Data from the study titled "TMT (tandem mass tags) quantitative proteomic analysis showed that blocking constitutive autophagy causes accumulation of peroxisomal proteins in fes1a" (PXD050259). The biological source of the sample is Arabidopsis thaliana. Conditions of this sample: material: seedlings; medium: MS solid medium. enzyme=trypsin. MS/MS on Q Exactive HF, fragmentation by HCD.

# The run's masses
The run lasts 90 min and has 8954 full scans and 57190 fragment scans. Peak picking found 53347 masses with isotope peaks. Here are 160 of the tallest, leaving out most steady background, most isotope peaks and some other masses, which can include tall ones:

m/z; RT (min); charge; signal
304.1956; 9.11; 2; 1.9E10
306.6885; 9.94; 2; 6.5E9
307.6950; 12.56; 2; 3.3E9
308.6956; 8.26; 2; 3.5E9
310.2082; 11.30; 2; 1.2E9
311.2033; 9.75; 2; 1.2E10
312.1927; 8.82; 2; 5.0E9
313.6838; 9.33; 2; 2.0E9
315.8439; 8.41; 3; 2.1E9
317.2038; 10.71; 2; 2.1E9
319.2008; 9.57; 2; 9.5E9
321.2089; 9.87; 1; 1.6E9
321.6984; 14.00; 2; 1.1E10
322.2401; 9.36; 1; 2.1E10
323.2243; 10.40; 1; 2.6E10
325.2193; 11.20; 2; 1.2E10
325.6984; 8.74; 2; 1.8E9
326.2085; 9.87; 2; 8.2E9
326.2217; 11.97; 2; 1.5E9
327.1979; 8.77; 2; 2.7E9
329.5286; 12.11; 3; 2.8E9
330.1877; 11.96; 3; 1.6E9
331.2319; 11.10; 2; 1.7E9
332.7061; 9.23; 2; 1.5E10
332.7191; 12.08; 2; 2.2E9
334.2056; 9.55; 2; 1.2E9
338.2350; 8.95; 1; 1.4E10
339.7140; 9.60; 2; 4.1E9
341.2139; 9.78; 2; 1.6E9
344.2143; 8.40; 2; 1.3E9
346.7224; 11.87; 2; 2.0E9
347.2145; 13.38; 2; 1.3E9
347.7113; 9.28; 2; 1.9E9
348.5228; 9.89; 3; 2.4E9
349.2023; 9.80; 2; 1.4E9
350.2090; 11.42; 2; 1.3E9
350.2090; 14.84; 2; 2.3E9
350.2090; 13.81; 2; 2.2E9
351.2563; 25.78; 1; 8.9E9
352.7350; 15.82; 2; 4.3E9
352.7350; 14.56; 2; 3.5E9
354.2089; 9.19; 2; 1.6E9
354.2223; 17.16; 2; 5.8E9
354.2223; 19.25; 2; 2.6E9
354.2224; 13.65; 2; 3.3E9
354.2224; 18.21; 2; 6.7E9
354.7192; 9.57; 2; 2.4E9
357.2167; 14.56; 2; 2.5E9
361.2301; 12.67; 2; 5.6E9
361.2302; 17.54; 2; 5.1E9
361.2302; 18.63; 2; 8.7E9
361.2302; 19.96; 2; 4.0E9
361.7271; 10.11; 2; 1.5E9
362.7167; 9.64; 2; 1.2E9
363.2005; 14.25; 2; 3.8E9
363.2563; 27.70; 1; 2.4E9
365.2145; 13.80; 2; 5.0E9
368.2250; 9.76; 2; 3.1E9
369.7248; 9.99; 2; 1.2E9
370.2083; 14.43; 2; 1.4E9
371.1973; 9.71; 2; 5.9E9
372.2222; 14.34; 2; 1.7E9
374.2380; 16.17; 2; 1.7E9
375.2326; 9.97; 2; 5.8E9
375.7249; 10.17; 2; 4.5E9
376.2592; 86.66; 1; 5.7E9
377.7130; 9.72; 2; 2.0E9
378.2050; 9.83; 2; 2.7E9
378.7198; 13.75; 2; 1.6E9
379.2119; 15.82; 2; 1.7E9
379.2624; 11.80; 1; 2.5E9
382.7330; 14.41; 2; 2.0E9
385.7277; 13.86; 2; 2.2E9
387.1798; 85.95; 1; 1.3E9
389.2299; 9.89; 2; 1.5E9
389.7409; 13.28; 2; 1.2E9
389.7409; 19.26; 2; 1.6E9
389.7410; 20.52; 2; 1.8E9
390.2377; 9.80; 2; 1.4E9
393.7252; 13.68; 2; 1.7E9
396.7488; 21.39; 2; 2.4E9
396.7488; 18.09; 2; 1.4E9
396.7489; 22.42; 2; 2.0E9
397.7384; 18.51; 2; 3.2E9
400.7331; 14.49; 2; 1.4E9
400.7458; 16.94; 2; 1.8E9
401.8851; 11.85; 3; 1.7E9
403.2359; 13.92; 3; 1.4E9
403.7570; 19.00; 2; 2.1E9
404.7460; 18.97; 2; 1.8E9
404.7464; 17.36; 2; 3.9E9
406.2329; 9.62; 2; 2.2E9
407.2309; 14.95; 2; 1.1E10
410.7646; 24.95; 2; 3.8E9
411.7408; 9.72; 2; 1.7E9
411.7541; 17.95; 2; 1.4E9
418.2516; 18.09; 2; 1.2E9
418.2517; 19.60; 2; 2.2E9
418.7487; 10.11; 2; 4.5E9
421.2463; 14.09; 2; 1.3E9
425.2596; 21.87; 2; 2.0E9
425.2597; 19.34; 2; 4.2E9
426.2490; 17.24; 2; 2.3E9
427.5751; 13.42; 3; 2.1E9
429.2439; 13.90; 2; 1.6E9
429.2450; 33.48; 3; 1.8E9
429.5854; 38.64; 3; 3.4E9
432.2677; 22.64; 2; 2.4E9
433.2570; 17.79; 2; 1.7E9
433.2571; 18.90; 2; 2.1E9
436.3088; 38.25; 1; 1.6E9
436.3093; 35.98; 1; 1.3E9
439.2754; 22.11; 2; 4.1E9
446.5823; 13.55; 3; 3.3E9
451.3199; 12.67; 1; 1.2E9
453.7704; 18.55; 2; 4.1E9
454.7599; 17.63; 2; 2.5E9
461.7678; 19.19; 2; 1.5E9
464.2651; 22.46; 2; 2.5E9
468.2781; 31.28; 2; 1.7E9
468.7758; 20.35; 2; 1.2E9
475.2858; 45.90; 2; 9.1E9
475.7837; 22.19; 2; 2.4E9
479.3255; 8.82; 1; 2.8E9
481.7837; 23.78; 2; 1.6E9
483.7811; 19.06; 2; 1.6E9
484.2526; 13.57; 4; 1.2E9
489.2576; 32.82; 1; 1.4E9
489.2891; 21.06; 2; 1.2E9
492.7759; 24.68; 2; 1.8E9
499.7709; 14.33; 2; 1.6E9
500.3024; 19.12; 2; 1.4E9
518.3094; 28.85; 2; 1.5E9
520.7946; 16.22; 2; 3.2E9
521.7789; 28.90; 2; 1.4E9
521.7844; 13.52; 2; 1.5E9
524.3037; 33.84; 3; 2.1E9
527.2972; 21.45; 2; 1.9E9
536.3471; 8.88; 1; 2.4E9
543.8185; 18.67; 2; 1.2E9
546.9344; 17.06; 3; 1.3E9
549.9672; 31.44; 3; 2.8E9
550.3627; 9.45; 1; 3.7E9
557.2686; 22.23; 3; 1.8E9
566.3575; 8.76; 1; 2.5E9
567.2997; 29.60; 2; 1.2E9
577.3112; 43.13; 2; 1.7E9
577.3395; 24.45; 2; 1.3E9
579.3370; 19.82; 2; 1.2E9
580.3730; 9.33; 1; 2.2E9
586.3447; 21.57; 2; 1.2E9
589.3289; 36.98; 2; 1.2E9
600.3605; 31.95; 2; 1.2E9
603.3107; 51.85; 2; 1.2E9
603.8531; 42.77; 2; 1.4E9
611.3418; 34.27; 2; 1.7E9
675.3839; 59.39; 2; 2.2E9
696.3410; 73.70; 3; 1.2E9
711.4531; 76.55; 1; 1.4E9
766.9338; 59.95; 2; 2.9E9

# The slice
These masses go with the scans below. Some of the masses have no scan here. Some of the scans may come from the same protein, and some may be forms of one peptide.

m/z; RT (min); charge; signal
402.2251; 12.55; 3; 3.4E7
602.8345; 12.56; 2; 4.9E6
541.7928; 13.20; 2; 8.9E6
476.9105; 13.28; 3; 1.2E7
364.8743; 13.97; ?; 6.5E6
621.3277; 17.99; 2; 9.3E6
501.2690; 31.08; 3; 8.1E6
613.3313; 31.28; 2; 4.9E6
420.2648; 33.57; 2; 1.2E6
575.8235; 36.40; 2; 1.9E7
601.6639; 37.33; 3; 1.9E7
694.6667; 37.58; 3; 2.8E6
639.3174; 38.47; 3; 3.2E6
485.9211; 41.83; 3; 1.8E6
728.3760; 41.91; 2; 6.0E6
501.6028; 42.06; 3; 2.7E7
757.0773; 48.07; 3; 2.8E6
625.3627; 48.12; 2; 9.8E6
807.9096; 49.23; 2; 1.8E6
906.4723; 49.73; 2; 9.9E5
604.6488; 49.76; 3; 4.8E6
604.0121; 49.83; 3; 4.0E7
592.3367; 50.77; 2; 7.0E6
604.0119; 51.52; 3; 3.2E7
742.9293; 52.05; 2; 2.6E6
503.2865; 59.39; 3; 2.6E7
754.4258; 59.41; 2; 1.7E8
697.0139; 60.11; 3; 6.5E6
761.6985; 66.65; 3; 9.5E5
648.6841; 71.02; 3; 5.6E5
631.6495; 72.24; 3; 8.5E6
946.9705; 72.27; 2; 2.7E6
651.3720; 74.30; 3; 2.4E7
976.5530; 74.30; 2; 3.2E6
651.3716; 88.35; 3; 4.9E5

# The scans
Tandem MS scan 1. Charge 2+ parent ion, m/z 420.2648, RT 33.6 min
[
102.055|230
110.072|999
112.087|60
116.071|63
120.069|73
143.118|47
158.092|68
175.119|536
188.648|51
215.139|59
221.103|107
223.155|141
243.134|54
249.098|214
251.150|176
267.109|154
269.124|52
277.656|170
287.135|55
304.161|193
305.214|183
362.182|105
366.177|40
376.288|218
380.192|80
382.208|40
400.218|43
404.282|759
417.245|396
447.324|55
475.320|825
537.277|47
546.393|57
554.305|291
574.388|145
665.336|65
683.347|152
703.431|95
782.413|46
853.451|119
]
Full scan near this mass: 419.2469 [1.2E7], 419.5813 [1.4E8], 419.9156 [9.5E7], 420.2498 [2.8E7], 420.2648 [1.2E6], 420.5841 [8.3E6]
Ions assigned: nothing assigned
Possible peptides: unassigned

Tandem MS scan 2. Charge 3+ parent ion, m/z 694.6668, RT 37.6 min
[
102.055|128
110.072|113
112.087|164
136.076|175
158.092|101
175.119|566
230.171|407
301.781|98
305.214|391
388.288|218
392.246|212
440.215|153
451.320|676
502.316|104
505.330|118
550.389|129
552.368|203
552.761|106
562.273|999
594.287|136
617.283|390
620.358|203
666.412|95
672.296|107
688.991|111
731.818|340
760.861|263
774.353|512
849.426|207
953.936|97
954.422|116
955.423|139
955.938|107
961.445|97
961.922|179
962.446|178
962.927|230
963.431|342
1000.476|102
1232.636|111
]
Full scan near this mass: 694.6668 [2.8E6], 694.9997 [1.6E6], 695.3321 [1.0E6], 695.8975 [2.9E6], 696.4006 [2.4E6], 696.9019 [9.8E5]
Ions assigned: y1 +R (175.119); y4 +WSN (562.273); y6 +PD (774.353); y9++ +SSR (552.761); y10++ +E (617.283); y12++ +ND (731.818); b1 +[TMTpro]-S (392.246); b2 +L (505.330); b3 +D (620.358); b5 +ND (849.426); b11++ (760.861); y1-NH3 (158.092); b6-NH3 (961.445); precursor-NH3+++ (688.991); immonium E (102.055); immonium R-NH3 (112.087); whole tag (305.214)
Possible peptides: {"[TMTpro]-SLDNDESSRPDWSNR": 0.99}

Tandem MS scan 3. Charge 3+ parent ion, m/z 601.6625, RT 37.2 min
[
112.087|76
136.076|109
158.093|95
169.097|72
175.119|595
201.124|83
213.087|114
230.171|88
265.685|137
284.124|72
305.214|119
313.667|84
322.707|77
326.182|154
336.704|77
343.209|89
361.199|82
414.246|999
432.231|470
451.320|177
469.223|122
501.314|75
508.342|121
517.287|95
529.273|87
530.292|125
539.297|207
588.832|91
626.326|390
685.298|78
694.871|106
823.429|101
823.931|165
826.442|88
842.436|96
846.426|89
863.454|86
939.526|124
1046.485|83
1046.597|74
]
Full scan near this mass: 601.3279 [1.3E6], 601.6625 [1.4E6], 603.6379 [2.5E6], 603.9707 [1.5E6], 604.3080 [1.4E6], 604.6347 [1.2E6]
Ions assigned: y1 +R (175.119); y3 +PA (343.209); y4 +A (414.246); y5 +D (529.273); y6 +P (626.326); y6++ (313.667); y8 +TV (826.442); y9 +I (939.526); b5 (863.454); b5++ (432.231); b7++ +IT (539.297); b8++ +V (588.832); b10++ +PD (694.871); y1-NH3 (158.093); y3-NH3 (326.182); b5-NH3 (846.426); b7-H2O++ (530.292); AP internal (169.097); TV internal (201.124); PD internal (213.087); PDA internal (284.124); immonium R-NH3 (112.087); whole tag (305.214)
Possible peptides: {"[TMTpro]-RAESDITVPDAPAR at M+1": 0.99}

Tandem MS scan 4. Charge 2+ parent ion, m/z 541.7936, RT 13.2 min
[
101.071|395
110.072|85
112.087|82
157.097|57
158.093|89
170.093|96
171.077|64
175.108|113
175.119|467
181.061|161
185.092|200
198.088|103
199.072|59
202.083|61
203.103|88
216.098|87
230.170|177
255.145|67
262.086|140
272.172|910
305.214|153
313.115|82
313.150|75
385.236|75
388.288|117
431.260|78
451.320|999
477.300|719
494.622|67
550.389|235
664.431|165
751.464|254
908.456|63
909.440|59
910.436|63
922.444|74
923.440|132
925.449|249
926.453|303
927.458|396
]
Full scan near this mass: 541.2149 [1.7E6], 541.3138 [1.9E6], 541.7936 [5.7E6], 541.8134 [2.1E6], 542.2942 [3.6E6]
Ions assigned: y1 +R (175.119); b6 (908.456); y1-NH3 (158.093); immonium R-NH3 (112.087); whole tag (305.214)
Possible peptides: {"[TMTpro]-SVSSNER": 0.55, "[TMTpro]-SSSSSAPR": 0.05}
Another sequence also explains some of the peaks.

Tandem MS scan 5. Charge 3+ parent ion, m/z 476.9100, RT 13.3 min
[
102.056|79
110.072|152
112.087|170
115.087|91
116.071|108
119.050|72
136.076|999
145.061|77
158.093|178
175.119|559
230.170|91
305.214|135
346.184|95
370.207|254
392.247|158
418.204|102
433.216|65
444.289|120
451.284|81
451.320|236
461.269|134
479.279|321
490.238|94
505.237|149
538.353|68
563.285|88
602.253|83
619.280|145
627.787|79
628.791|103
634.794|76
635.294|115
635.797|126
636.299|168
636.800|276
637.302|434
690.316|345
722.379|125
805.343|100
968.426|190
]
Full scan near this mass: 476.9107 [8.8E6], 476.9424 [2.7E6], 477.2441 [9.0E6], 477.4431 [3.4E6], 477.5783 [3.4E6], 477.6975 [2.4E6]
Ions assigned: y1 +R (175.119); y4 +GGE (418.204); y5 +S (505.237); y6 +N (619.280); y7 +A (690.316); y8 +D (805.343); b3++ +[TMTpro]-RYD (370.207); b8++ (563.285); y1-NH3 (158.093); y6-NH3 (602.253); b3-NH3 (722.379); SG internal (145.061); immonium E (102.056); immonium R-NH3 (112.087); immonium Y (136.076); whole tag (305.214)
Possible peptides: {"[TMTpro]-RYDANSGGER": 0.99}

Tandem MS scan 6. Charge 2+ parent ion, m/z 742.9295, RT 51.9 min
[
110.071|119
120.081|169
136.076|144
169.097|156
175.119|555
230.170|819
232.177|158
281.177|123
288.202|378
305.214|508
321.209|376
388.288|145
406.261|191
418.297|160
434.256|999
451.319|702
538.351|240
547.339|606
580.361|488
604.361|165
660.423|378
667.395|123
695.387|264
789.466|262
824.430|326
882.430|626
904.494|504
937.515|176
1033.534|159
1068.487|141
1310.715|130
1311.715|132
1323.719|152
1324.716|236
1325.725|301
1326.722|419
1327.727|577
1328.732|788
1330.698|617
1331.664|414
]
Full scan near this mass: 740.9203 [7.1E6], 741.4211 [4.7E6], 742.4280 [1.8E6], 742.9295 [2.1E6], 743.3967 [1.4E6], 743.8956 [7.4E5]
Ions assigned: y1 +K[TMTpro] (451.319); y2 +E (580.361); y3 +D (695.387); y4 +E (824.430); y5 +I (937.515); b1 +[TMTpro]-E (434.256); b2 +L (547.339); b3 +I (660.423); b4 +E (789.466); b5 +D (904.494); b6 +E (1033.534); a1 (406.261); whole tag (305.214)
Possible peptides: {"[TMTpro]-ELIEDEK[TMTpro] at M+1": 0.99}

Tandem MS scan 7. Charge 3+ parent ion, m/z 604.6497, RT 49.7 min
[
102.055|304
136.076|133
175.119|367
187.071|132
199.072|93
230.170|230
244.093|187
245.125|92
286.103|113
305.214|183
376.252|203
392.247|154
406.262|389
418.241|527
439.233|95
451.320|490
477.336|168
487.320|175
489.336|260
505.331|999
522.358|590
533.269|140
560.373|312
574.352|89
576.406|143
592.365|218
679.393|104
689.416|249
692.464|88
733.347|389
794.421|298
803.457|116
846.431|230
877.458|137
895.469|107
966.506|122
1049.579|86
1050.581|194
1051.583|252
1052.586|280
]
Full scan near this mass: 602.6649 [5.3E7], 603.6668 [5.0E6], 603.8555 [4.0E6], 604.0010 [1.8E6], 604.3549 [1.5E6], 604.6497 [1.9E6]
Ions assigned: y1 +R (175.119); y4 +GVS (418.241); y5 +D (533.269); y7 +EA (733.347); y8 +L (846.431); b1 +[TMTpro]-S (392.247); b2 +L (505.331); b3 +S (592.365); b4 +S (679.393); b5 +D (794.421); b6 +T (895.469); b7 +A (966.506); y2-NH3 (245.125); b2-H2O (487.320); b3-H2O (574.352); b6-H2O (877.458); a2 (477.336); AD internal (187.071); ADG internal (244.093); immonium E (102.055); whole tag (305.214)
Possible peptides: {"[TMTpro]-SLSSDTALEADGVSR": 0.99}
Probable second peptide in the scan: [TMTpro]-ALAENEGEGIAK[TMTpro]/3 at m/z 604.01, with y1 (451.320); b2 (489.336); y2 (522.358); b3 (560.373); b4 (689.416); y4 (692.464); b5 (803.457)

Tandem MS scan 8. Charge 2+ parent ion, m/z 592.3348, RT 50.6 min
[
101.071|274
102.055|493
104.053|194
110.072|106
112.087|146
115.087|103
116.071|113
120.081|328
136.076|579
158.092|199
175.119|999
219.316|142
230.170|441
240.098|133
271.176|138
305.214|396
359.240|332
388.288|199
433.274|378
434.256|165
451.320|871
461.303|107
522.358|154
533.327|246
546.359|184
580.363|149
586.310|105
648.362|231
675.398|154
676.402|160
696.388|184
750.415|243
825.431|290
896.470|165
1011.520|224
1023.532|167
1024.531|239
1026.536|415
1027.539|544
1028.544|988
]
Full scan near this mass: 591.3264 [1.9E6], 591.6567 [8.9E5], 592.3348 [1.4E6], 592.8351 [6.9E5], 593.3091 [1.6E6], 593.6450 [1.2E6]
Ions assigned: y1 +R (175.119); y3 +AL (359.240); y6 +VYE (750.415); b1 +[TMTpro]-E (434.256); b2 +V (533.327); b3 +Y (696.388); b4 +E (825.431); b5 +A (896.470); y1-NH3 (158.092); y2-NH3 (271.176); immonium E (102.055); immonium R-NH3 (112.087); immonium Y (136.076); whole tag (305.214)
Possible peptides: {"[TMTpro]-EVYEALR": 0.85}

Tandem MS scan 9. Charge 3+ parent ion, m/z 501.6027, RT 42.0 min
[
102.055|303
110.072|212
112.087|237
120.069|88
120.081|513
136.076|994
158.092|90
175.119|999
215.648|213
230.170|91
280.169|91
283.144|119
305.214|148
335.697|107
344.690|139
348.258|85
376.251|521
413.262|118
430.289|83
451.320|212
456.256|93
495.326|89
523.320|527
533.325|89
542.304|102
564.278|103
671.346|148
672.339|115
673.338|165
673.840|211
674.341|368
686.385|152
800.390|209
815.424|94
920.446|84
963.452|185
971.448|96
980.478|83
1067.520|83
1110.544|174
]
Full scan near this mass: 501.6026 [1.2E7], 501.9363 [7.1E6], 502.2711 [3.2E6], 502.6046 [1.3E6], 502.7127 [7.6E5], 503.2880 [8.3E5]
Ions assigned: y1 +R (175.119); y3 +VR (430.289); y3++ (215.648); y4++ +E (280.169); y5++ +E (344.690); y7 +YE (980.478); y8++ +F (564.278); b1 +[TMTpro]-A (376.251); b2 +F (523.320); b3 +Y (686.385); b4 +E (815.424); y1-NH3 (158.092); y3-NH3 (413.262); y4-NH3 (542.304); y5-NH3 (671.346); y6-NH3 (800.390); y7-NH3 (963.452); a1 (348.258); a2 (495.326); immonium E (102.055); immonium R-NH3 (112.087); immonium F (120.081); immonium Y (136.076); whole tag (305.214)
Possible peptides: {"[TMTpro]-AFYEEEVRR": 0.99}

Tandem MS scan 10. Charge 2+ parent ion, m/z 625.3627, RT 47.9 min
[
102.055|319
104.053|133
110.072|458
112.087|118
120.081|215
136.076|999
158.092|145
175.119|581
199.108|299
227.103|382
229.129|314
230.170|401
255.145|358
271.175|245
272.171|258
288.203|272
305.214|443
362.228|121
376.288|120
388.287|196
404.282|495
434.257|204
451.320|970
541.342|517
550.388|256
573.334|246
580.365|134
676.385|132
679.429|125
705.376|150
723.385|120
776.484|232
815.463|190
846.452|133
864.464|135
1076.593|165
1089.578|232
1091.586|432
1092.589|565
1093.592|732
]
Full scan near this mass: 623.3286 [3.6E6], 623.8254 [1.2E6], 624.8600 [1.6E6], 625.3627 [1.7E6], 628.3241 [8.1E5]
Ions assigned: y1 +R (175.119); y2 +P (272.171); y5 +STL (573.334); y7 +LE (815.463); b1 +[TMTpro]-E (434.257); b3 +LE (676.385); b5 +ST (864.464); y1-NH3 (158.092); y2-NH3 (255.145); b5-H2O (846.452); immonium E (102.055); immonium R-NH3 (112.087); whole tag (305.214)
Possible peptides: {"[TMTpro]-ELESTLPR at M+1": 0.99}

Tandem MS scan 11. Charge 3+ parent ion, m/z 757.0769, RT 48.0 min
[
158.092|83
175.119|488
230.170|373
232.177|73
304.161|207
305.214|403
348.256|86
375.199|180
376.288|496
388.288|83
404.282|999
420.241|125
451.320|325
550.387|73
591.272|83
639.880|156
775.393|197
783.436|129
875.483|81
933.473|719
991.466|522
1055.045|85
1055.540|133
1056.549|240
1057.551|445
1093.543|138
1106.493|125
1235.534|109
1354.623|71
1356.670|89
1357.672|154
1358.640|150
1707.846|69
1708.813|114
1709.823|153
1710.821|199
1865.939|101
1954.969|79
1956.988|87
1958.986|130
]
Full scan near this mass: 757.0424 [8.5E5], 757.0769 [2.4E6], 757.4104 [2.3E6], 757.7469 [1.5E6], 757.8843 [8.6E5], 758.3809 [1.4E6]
Ions assigned: y1 +R (175.119); y2 +E (304.161); y3 +A (375.199); y5 +SE (591.272); y7 +AL (775.393); y9 +SE (991.466); y10 +D (1106.493); y11 +E (1235.534); y14 +PTK[TMTpro] (1865.939); y14++ (933.473); b1 +[TMTpro]-V (404.282); b6++ (639.880); b9++ +SEA (783.436); y1-NH3 (158.092); a1 (376.288); PTK[TMTpro]ED internal (875.483); whole tag (305.214)
Possible peptides: {"[TMTpro]-VPTK[TMTpro]EDSEALSEAER": 0.99}

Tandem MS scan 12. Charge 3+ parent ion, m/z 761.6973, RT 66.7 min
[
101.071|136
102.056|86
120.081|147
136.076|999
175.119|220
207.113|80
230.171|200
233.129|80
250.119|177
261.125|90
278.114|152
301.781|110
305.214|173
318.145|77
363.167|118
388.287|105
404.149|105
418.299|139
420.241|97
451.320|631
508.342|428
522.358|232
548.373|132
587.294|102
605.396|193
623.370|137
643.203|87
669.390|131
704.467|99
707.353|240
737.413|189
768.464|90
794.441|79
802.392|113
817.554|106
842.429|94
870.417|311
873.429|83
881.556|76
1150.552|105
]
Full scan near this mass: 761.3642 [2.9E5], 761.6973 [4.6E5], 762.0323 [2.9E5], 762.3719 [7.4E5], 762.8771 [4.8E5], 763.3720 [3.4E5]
Ions assigned: y1 +R (175.119); y4 +PWE (587.294); y6 +SQ (802.392); y7 +A (873.429); b1 +[TMTpro]-D (420.241); b4 +TEG (707.353); b5 +Y (870.417); YGG internal (278.114); immonium Q (101.071); immonium E (102.056); immonium Y (136.076); whole tag (305.214)
Possible peptides: {"[TMTpro]-DTEGYVYGGYASQPWER at M+1": 0.90}

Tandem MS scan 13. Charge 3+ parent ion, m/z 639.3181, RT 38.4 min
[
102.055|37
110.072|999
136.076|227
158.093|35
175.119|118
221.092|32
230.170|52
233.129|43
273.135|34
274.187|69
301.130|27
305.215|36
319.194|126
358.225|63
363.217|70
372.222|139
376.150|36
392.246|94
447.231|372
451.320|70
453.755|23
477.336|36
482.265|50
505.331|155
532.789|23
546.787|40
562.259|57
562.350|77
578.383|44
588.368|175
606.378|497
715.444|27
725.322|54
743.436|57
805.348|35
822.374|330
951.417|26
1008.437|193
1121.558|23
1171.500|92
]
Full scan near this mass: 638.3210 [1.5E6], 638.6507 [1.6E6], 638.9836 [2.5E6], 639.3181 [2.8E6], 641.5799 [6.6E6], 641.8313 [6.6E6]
Ions assigned: y1 +R (175.119); y4 +GNT (447.231); y5 +D (562.259); y6 +Y (725.322); y7 +P (822.374); y8 +E (951.417); y9 +G (1008.437); y10 +Y (1171.500); b1 +[TMTpro]-S (392.246); b2 +L (505.331); b3 +T (606.378); b4 +H (743.436); b4++ (372.222); b5++ +Y (453.755); b6++ +G (482.265); b7++ +E (546.787); y1-NH3 (158.093); y7-NH3 (805.348); b3-H2O (588.368); b4-H2O++ (363.217); a2 (477.336); a3 (578.383); a4 (715.444); YG internal (221.092); HY-CO internal (273.135); HY internal (301.130); PYD internal (376.150); immonium E (102.055); immonium H (110.072); immonium Y (136.076); whole tag (305.215)
Possible peptides: {"[TMTpro]-SLTHYGEPYDGNTR at M+2": 0.99}

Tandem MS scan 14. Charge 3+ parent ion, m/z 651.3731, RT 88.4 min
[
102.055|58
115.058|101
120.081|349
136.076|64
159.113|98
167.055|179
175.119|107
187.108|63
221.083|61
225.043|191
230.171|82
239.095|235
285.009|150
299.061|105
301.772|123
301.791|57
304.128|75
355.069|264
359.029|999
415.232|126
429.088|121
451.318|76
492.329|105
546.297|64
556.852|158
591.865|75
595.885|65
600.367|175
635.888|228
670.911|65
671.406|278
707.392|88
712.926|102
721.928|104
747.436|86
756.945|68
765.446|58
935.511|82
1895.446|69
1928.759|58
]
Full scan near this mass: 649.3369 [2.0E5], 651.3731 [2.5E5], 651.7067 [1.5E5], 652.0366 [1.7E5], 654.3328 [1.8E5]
Ions assigned: b3++ +[TMTpro]-K[TMTpro]FV (492.329); b4++ +E (556.852); b5++ +S (600.367); b6++ +A (635.888); b7++ +A (671.406); b8++ +T (721.928); b9++ +S (765.446); b8-H2O++ (712.926); immonium E (102.055); immonium F (120.081)
Possible peptides: {"[TMTpro]-K[TMTpro]FVESAATSFSVA": 0.99}

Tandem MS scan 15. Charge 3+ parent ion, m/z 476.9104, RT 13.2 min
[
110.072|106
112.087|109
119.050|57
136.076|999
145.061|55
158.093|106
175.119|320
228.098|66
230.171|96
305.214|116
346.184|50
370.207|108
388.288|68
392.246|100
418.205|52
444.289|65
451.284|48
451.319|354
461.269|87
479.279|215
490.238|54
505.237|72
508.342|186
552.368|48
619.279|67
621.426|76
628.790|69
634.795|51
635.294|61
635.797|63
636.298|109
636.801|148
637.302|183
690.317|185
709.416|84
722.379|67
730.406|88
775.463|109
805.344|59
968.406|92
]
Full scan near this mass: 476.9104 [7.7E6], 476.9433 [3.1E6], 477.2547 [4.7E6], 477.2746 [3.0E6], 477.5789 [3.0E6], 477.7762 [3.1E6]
The same precursor as scan 5 and at about the same time. Shared peaks include scan 5's b3++, y1, y4, y5, y6, y7 and y8.
Ions assigned: y1 +R (175.119); y4 +GGE (418.205); y5 +S (505.237); y6 +N (619.279); y7 +A (690.317); y8 +D (805.344); y9 +Y (968.406); b3++ +[TMTpro]-RYD (370.207); y1-NH3 (158.093); b3-NH3 (722.379); SG internal (145.061); immonium R-NH3 (112.087); immonium Y (136.076); whole tag (305.214)
Possible peptides: {"[TMTpro]-RYDANSGGER": 0.99}

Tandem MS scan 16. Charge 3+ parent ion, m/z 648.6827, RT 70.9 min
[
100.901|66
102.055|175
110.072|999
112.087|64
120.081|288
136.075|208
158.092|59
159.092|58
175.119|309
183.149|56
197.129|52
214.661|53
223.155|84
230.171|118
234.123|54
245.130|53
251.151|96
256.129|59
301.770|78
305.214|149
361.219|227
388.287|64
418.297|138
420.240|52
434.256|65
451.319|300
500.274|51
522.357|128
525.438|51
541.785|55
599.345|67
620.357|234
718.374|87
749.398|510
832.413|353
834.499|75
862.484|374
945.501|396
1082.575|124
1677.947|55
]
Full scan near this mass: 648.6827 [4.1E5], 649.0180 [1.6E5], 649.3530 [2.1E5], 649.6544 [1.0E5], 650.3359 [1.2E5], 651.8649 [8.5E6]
Ions assigned: y1 +R (175.119); y3 +SV (361.219); y6 +EID (718.374); y7 +N (832.413); y8 +L (945.501); y9++ +H (541.785); b1 +[TMTpro]-L (418.297); b3 +SD (620.357); b4 +E (749.398); b5 +L (862.484); b6++ +H (500.274); y1-NH3 (158.092); LH-CO internal (223.155); LH internal (251.151); immonium E (102.055); immonium H (110.072); immonium R-NH3 (112.087); whole tag (305.214)
Possible peptides: {"[TMTpro]-LSDELHLNEIDSVR": 0.99}

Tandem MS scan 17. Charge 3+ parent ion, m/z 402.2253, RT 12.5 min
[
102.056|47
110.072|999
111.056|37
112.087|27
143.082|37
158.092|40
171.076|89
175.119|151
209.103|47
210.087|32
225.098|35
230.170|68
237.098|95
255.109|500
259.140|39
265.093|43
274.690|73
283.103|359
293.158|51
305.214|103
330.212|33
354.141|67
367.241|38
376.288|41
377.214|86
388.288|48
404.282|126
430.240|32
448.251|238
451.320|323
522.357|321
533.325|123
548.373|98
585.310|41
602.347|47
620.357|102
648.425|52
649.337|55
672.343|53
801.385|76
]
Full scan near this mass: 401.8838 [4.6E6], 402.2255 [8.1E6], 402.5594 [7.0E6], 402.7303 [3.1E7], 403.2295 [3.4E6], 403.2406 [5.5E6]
Ions assigned: y1 +R (175.119); y3 +TT (377.214); y4 +A (448.251); y5 +H (585.310); y5++ (293.158); y6 +S (672.343); y7 +E (801.385); b1 +[TMTpro]-V (404.282); b2 +E (533.325); b3 +S (620.357); y1-NH3 (158.092); y2-NH3 (259.140); y4-H2O (430.240); b3-H2O (602.347); a1 (376.288); HA internal (209.103); SH internal (225.098); ESH internal (354.141); immonium E (102.056); immonium H (110.072); immonium R-NH3 (112.087); whole tag (305.214)
Possible peptides: {"[TMTpro]-VESHATTR": 0.99}

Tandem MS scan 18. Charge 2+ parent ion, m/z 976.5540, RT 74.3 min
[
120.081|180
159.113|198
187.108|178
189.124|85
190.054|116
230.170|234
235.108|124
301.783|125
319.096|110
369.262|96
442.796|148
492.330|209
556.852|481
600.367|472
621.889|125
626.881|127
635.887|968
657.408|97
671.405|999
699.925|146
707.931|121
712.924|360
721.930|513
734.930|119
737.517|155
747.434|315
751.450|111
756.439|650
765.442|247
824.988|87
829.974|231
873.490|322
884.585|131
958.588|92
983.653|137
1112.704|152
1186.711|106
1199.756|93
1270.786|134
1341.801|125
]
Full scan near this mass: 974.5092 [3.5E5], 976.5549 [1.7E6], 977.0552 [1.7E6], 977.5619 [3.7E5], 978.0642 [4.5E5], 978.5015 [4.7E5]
Same neutral mass as scan 14, at another charge, but 14 min earlier. The peaks in common include scan 14's b6++, b7++, b8++ and b9++.
Ions assigned: y2 +VA (189.124); b1 +[TMTpro]-K[TMTpro] (737.517); b2 +F (884.585); b3 +V (983.653); b4 +E (1112.704); b6++ +SA (635.887); b7 +A (1341.801); b7++ (671.405); b8++ +T (721.930); b9++ +S (765.442); b6-H2O++ (626.881); b8-H2O++ (712.924); b9-H2O++ (756.439); b10-H2O++ (829.974); b11-H2O++ (873.490); SV-CO internal (159.113); SV internal (187.108); SF internal (235.108); immonium F (120.081)
Possible peptides: {"[TMTpro]-K[TMTpro]FVESAATSFSVA": 0.99}

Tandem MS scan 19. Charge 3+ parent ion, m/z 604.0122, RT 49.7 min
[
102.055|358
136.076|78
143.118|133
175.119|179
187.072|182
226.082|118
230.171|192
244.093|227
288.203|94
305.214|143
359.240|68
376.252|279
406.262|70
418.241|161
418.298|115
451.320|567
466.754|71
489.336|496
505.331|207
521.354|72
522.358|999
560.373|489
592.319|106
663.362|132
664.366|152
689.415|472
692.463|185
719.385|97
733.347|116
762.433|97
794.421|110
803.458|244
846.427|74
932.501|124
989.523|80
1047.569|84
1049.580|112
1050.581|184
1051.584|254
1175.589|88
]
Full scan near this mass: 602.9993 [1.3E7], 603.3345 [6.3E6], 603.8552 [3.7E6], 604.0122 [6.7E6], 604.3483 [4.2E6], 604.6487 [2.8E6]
Ions assigned: y1 +K[TMTpro] (451.320); y2 +A (522.358); y4 +GI (692.463); b1 +[TMTpro]-A (376.252); b2 +L (489.336); b3 +A (560.373); b4 +E (689.415); b5 +N (803.458); b6 +E (932.501); b7 +G (989.523); b9 +EG (1175.589); y2-NH3 (505.331); EG internal (187.072); EN-H2O internal (226.082); EN internal (244.093); immonium E (102.055); whole tag (305.214)
Possible peptides: {"[TMTpro]-ALAENEGEGIAK[TMTpro]": 0.65, "[TMTpro]-ALAENEGEGLAK[TMTpro]": 0.35}
The I/L forms fit the peaks equally well.
Probable second peptide in the scan: [TMTpro]-SLSSDTALEADGVSR/3 at m/z 604.65, with y1 (175.119); y4 (418.241); y7 (733.347); b5 (794.421); y8 (846.427)

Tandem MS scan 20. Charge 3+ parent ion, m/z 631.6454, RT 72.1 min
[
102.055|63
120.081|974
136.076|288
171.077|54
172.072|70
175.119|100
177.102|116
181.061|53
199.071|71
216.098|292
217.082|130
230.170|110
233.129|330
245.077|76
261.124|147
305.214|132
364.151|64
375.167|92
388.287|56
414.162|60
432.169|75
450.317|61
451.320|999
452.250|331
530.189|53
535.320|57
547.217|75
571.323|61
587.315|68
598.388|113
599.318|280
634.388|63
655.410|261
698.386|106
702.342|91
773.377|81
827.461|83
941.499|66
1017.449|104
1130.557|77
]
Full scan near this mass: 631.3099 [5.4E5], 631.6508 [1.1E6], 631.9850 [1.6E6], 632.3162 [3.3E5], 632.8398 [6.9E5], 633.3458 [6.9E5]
Ions assigned: y1 +K[TMTpro] (451.320); y2 +F (598.388); y3 +G (655.410); y5 +GD (827.461); y6 +N (941.499); b2 +TN (216.098); b4 +TD (432.169); b2-NH3 (199.071); b4-H2O (414.162); NG internal (172.072); TD internal (217.082); PY-CO internal (233.129); PY internal (261.124); TDF internal (364.151); PYN internal (375.167); PYNGD internal (547.217); immonium F (120.081); immonium Y (136.076); whole tag (305.214)
Possible peptides: {"TNTDFLPYNGDGFK[TMTpro]": 0.90}

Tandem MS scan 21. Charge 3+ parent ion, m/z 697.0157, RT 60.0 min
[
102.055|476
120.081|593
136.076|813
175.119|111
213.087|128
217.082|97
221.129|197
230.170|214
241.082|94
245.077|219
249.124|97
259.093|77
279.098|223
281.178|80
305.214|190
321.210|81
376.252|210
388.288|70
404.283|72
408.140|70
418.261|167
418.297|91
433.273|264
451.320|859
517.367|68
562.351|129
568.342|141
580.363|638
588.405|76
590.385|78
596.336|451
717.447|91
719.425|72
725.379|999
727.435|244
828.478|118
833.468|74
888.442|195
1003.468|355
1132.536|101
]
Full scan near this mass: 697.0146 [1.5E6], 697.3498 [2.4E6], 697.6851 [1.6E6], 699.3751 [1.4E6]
Ions assigned: y1 +K[TMTpro] (451.320); y2 +E (580.363); y3 +F (727.435); y4 +T (828.478); b1 +[TMTpro]-A (376.252); b2 +G (433.273); b3 +Y (596.336); b4 +E (725.379); b5 +Y (888.442); b6 +D (1003.468); y2-H2O (562.351); a3 (568.342); DE-CO internal (217.082); TF-CO internal (221.129); EE-H2O internal (241.082); DE internal (245.077); TF internal (249.124); EE internal (259.093); YD internal (279.098); EYD internal (408.140); immonium E (102.055); immonium F (120.081); immonium Y (136.076); whole tag (305.214)
Possible peptides: {"[TMTpro]-AGYEYDEETFEK[TMTpro]": 0.99}

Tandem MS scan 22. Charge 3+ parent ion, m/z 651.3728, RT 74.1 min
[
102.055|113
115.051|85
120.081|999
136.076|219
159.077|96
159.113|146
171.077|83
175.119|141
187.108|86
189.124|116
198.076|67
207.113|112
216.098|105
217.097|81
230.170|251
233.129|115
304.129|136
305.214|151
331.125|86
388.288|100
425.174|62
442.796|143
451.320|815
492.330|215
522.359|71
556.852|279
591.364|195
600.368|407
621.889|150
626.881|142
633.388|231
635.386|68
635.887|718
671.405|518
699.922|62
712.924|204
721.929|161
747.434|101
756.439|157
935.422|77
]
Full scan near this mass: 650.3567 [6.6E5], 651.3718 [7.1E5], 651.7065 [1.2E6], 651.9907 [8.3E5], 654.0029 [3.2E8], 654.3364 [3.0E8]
Same precursor as scan 14, but 14 min earlier. Shared peaks include that scan's b3++, b4++, b5++, b6++, b7++ and b8++.
Ions assigned: y2 +VA (189.124); b2++ +[TMTpro]-K[TMTpro]F (442.796); b3++ +V (492.330); b4++ +E (556.852); b5++ +S (600.368); b6++ +A (635.887); b7++ +A (671.405); b8++ +T (721.929); b5-H2O++ (591.364); b6-H2O++ (626.881); b8-H2O++ (712.924); b9-H2O++ (756.439); SA internal (159.077); SV-CO internal (159.113); SV internal (187.108); immonium E (102.055); immonium F (120.081); whole tag (305.214)
Possible peptides: {"[TMTpro]-K[TMTpro]FVESAATSFSVA": 0.99}

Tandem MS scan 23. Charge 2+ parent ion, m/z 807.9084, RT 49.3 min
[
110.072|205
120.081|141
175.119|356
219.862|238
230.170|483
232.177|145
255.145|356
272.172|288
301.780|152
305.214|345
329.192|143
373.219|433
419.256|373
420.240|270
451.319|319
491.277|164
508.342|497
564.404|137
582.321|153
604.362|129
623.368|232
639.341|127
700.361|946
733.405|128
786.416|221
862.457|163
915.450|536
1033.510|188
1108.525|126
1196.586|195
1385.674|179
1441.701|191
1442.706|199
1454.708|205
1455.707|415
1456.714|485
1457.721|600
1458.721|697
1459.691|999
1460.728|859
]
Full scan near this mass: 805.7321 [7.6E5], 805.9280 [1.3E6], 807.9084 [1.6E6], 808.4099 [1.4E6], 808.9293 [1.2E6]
Ions assigned: y1 +R (175.119); y2 +P (272.172); y3 +T (373.219); y6 +PTE (700.361); b1 +[TMTpro]-N (419.256); b2 +Y (582.321); b3 +G (639.341); b4 +F (786.416); b5 +E (915.450); y2-NH3 (255.145); immonium F (120.081); whole tag (305.214)
Possible peptides: {"[TMTpro]-NYGFEPTETPR": 0.99}

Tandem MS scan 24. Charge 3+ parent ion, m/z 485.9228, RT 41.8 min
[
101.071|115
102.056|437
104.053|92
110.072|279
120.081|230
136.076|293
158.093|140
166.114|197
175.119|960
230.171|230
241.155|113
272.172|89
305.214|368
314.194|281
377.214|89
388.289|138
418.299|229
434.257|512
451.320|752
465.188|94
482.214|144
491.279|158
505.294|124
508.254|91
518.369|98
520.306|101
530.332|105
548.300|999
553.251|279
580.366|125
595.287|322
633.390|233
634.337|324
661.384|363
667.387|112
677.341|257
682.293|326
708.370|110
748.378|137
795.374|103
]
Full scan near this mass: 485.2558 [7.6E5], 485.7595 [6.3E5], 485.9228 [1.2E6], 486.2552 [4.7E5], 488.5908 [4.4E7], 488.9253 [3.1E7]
Ions assigned: y1 +R (175.119); y3 +TT (377.214); y4 +M (508.254); y5 +S (595.287); y6 +L (708.370); b2 +[TMTpro]-GE (491.279); b4 +EG (677.341); b5 +A (748.378); y1-NH3 (158.093); immonium E (102.056); immonium M (104.053); whole tag (305.214)
Possible peptides: {"[TMTpro]-GEEGALSMTTR": 0.90}

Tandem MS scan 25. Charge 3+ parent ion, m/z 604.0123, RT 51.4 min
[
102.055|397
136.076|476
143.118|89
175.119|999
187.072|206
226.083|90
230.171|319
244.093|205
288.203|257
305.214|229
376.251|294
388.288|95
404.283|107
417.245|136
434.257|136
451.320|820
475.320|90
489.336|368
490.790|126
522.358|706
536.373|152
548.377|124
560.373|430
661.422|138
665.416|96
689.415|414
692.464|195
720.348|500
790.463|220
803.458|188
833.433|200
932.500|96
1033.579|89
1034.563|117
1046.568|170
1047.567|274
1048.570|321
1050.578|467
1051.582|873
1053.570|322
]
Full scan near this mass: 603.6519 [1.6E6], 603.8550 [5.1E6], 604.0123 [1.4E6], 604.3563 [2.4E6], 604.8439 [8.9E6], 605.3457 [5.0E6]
Ions assigned: y1 +K[TMTpro] (451.320); y2 +A (522.358); y4 +GI (692.464); b1 +[TMTpro]-A (376.251); b2 +L (489.336); b3 +A (560.373); b4 +E (689.415); b5 +N (803.458); b6 +E (932.500); a4 (661.422); GEG-H2O internal (226.083); GEG internal (244.093); immonium E (102.055); whole tag (305.214)
Possible peptides: {"[TMTpro]-ALAENEGEGIAK[TMTpro]": 0.65, "[TMTpro]-ALAENEGEGLAK[TMTpro]": 0.35}
The I/L forms fit the peaks equally well.

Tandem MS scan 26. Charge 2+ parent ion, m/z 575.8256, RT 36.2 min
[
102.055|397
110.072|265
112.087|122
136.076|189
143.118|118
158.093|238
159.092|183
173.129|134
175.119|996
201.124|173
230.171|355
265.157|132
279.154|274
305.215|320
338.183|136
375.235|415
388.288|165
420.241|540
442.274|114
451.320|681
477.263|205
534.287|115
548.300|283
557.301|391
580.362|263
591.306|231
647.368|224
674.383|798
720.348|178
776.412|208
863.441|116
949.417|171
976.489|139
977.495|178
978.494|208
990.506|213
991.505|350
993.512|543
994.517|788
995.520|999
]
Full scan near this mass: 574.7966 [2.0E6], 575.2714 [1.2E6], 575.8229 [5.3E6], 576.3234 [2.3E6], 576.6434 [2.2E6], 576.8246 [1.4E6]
Ions assigned: y1 +R (175.119); y3 +SL (375.235); y6 +AVE (674.383); b2 +[TMTpro]-GD (477.263); b3 +A (548.300); b4 +V (647.368); b5 +E (776.412); b6 +S (863.441); y1-NH3 (158.093); immonium E (102.055); immonium R-NH3 (112.087); whole tag (305.215)
Possible peptides: {"[TMTpro]-GDAVESLR": 0.99}

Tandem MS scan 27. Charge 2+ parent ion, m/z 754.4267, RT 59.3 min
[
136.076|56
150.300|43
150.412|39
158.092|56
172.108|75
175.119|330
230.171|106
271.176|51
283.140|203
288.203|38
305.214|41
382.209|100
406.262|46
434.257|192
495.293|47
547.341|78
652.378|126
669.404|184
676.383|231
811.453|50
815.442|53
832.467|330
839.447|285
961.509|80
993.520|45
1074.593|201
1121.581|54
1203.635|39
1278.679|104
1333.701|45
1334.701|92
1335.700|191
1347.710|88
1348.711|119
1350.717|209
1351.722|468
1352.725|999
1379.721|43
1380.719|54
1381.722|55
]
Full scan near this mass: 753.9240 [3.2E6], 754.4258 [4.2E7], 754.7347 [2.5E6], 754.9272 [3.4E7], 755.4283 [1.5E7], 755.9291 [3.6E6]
Ions assigned: y1 +R (175.119); y2 +L (288.203); y6 (669.404); y7 +Y (832.467); y8 +E (961.509); y9 +I (1074.593); b1 +[TMTpro]-E (434.257); b2 +I (547.341); b3 +E (676.383); b4 +Y (839.447); b6 +PG (993.520); b7 +Q (1121.581); y1-NH3 (158.092); y2-NH3 (271.176); y6-NH3 (652.378); y7-NH3 (815.442); a1 (406.262); a4 (811.453); PGQ internal (283.140); PGQV internal (382.209); PGQVL internal (495.293); immonium Y (136.076); whole tag (305.214)
Possible peptides: {"[TMTpro]-EIEYPGQVLR": 0.99}

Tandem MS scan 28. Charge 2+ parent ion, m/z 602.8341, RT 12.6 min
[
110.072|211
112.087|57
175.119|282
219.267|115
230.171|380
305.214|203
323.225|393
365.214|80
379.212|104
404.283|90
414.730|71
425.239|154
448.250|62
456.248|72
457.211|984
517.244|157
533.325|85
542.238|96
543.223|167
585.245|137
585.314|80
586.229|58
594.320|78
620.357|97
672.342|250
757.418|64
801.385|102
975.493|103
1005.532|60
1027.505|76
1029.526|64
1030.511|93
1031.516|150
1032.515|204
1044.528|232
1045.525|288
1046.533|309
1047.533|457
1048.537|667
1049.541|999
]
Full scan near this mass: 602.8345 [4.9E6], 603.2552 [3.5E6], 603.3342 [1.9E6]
The same neutral mass as scan 17, in a different charge state and at about the same time. The peaks in common include scan 17's b1, b2, b3, y1, y4, y5, y6 and y7.
Ions assigned: y1 +R (175.119); y4 +ATT (448.250); y5 +H (585.314); y6 +S (672.342); y7 +E (801.385); b1 +[TMTpro]-V (404.283); b2 +E (533.325); b3 +S (620.357); b4 +H (757.418); b4++ (379.212); b5++ +A (414.730); b6-H2O++ (456.248); precursor-NH3++ (594.320); immonium H (110.072); immonium R-NH3 (112.087); whole tag (305.214)
Possible peptides: {"[TMTpro]-VESHATTR": 0.99}

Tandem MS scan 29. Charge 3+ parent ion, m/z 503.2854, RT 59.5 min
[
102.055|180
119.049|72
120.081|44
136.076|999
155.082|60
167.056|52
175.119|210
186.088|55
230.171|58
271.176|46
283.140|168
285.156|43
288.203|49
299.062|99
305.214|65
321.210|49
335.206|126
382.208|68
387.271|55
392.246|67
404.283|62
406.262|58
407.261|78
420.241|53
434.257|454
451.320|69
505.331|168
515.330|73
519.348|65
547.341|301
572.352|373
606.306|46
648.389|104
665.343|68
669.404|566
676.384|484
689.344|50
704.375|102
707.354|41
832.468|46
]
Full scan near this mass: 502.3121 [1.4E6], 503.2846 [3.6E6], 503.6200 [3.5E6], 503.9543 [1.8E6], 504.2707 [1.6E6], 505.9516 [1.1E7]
The same neutral mass as scan 27, at another charge and at about the same time. Shared peaks include that scan's b1, b2, b3, y1, y2, y6 and y7.
Ions assigned: y1 +R (175.119); y2 +L (288.203); y3 +V (387.271); y4 +Q (515.330); y5 +G (572.352); y6 +P (669.404); y6++ (335.206); y7 +Y (832.468); b1 +[TMTpro]-E (434.257); b2 +I (547.341); b3 +E (676.384); y2-NH3 (271.176); a1 (406.262); a2 (519.348); a3 (648.389); PG internal (155.082); GQ internal (186.088); PGQ internal (283.140); GQV internal (285.156); PGQV internal (382.208); immonium E (102.055); immonium Y (136.076); whole tag (305.214)
Possible peptides: {"[TMTpro]-EIEYPGQVLR": 0.99}

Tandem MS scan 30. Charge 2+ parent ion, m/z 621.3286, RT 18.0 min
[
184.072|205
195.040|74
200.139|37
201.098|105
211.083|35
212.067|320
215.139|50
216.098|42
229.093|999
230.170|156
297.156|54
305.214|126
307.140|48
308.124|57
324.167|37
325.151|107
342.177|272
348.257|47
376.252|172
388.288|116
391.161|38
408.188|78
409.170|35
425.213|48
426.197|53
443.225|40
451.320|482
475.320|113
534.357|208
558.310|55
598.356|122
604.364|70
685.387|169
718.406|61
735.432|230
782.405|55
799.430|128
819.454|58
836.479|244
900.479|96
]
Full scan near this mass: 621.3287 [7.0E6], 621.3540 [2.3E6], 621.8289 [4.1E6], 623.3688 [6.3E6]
Ions assigned: y1 +K[TMTpro] (451.320); y2 +M[Oxidation] (598.356); y3 +S (685.387); y4 +N (799.430); y5 +T (900.479); b2 +NN (229.093); b3 +L (342.177); b4 +T (443.225); y2-CH4SO (534.357); y4-CH4SO (735.432); y4-NH3 (782.405); y5-CH4SO (836.479); b2-H2O (211.083); b2-NH3 (212.067); b3-H2O (324.167); b3-NH3 (325.151); b4-H2O (425.213); b4-NH3 (426.197); a2 (201.098); LT internal (215.139); TN internal (216.098); whole tag (305.214)
Possible peptides: {"NNLTNSM[Oxidation]K[TMTpro]": 0.99}

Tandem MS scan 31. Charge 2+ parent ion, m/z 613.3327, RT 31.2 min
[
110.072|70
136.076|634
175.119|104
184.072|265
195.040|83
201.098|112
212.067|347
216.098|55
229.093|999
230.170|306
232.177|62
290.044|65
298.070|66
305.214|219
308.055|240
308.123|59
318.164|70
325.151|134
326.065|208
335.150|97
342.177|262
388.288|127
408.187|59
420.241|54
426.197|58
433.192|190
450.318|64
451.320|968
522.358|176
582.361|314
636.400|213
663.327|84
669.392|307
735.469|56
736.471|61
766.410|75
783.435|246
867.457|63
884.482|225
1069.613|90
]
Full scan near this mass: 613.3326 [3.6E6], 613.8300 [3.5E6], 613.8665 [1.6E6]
Compared with scan 30, this peptide measures about 15.99 Da lighter. The peaks in common include scan 30's b2, b3 and y1. Moved by the same mass: scan 30's y2 to 582.361, y3 to 669.392, y4 to 783.435, y5 to 884.482.
Ions assigned: y1 +K[TMTpro] (451.320); y2 +M (582.361); y3 +S (669.392); y4 +N (783.435); y5 +T (884.482); b2 +NN (229.093); b3 +L (342.177); y4-NH3 (766.410); y5-NH3 (867.457); b2-NH3 (212.067); b3-NH3 (325.151); b4-NH3 (426.197); a2 (201.098); TN internal (216.098); whole tag (305.214)
Possible peptides: {"NNLTNSMK[TMTpro]": 0.99}

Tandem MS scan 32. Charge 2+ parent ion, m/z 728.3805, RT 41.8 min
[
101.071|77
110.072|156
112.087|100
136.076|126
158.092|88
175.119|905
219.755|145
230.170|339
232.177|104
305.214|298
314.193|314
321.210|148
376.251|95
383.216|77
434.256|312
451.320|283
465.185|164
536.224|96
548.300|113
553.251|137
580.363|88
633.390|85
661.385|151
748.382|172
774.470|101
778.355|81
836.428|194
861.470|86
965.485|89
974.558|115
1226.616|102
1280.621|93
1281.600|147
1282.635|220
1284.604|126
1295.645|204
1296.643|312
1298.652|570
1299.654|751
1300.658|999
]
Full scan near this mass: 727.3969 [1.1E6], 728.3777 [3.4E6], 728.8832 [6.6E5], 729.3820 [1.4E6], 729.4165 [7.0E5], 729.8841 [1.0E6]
Ions assigned: y1 +R (175.119); y8 (836.428); y9 +E (965.485); b5 (748.382); b6 +L (861.470); y1-NH3 (158.092); immonium R-NH3 (112.087); whole tag (305.214)
Possible peptides: {"[TMTpro]-GEEGALSMTTR": 0.90}

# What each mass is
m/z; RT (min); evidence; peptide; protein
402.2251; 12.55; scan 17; [TMTpro]-VESHATTR; LPD1
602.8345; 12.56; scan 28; [TMTpro]-VESHATTR; LPD1
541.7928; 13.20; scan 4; [TMTpro]-SVSSNER (uncertain); NUP205, if the peptide is right
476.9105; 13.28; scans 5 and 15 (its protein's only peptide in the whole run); [TMTpro]-RYDANSGGER; RPT2B (rests on one peptide)
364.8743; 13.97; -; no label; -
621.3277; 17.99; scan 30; NNLTNSM[Oxidation]K[TMTpro]; LPD1 (or a close relative)
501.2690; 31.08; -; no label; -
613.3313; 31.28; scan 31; NNLTNSMK[TMTpro]; LPD1 (or a close relative)
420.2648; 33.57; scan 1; no label; -
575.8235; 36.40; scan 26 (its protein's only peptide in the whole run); [TMTpro]-GDAVESLR; RGP5 (rests on one peptide)
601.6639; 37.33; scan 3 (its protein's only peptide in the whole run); [TMTpro]-RAESDITVPDAPAR at M+1; At2g17340 (rests on one peptide)
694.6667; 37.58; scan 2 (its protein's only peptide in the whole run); [TMTpro]-SLDNDESSRPDWSNR; Transcriptional regulator family protein (F4HZY1) (rests on one peptide)
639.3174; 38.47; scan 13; [TMTpro]-SLTHYGEPYDGNTR at M+2; Anthranilate phosphoribosyltransferase (F4I5H7)
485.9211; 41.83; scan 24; [TMTpro]-GEEGALSMTTR; Anthranilate phosphoribosyltransferase (F4I5H7)
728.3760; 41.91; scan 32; [TMTpro]-GEEGALSMTTR; Anthranilate phosphoribosyltransferase (F4I5H7)
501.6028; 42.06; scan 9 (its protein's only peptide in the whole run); [TMTpro]-AFYEEEVRR; VHA-d1 (or a close relative) (rests on one peptide)
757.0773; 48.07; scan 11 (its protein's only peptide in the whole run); [TMTpro]-VPTK[TMTpro]EDSEALSEAER; At1g10490 (rests on one peptide)
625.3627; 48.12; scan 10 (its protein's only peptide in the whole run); [TMTpro]-ELESTLPR at M+1; At1g10490 (rests on one peptide)
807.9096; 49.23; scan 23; [TMTpro]-NYGFEPTETPR; Anthranilate phosphoribosyltransferase (F4I5H7)
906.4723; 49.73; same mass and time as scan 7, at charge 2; [TMTpro]-SLSSDTALEADGVSR; Anthranilate phosphoribosyltransferase (F4I5H7)
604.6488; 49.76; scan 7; [TMTpro]-SLSSDTALEADGVSR; Anthranilate phosphoribosyltransferase (F4I5H7)
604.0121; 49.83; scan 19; [TMTpro]-ALAENEGEGIAK[TMTpro] (I or L uncertain); LPD1 (or a close relative)
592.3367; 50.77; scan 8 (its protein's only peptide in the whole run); [TMTpro]-EVYEALR; NPC4 (or a close relative) (rests on one peptide)
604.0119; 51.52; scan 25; [TMTpro]-ALAENEGEGIAK[TMTpro] (I or L uncertain); LPD1 (or a close relative)
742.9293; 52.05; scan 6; [TMTpro]-ELIEDEK[TMTpro] at M+1; Anthranilate phosphoribosyltransferase (F4I5H7)
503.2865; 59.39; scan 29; [TMTpro]-EIEYPGQVLR; PSBP1
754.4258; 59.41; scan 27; [TMTpro]-EIEYPGQVLR; PSBP1
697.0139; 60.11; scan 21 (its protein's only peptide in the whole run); [TMTpro]-AGYEYDEETFEK[TMTpro]; hypothetical protein (A0A178UJ81) (rests on one peptide)
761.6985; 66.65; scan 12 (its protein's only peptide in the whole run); [TMTpro]-DTEGYVYGGYASQPWER at M+1; Uncharacterized protein (A0A654FYT1) (rests on one peptide)
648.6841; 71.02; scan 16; [TMTpro]-LSDELHLNEIDSVR; NUP205
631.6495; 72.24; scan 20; TNTDFLPYNGDGFK[TMTpro]; PSBP1
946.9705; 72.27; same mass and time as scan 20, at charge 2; TNTDFLPYNGDGFK[TMTpro]; PSBP1
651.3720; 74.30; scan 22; [TMTpro]-K[TMTpro]FVESAATSFSVA; PSBP1
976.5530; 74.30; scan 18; [TMTpro]-K[TMTpro]FVESAATSFSVA; PSBP1
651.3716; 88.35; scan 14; [TMTpro]-K[TMTpro]FVESAATSFSVA; PSBP1

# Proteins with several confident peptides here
- Scans 6, 7, 13, 23, 24 and 32: 5 peptides of Anthranilate phosphoribosyltransferase (At1g70570, F4I5H7). These scans cover residues 300-313, 368-374, 490-500, 520-534 and 545-555 of its 632 residues.
- Scans 10 and 11: 2 peptides of RNA cytidine acetyltransferase 1 (At1g10490, Q9XIK4). These scans cover residues 218-232 and 917-924 of its 1028 residues.
- Scans 14, 18, 20, 22, 27 and 29: 3 peptides of Oxygen-evolving enhancer protein 2-1, chloroplastic (PSBP1, Q42029). These scans cover residues 91-104, 116-125 and 251-263 of its 263 residues.
- Scans 17, 19, 25, 28, 30 and 31: 3 peptides of Dihydrolipoyl dehydrogenase 1, chloroplastic (LPD1, A8MS68). These scans cover residues 181-188, 481-492 and 555-562 of its 623 residues. 2 of the peptides could also come from a close relative.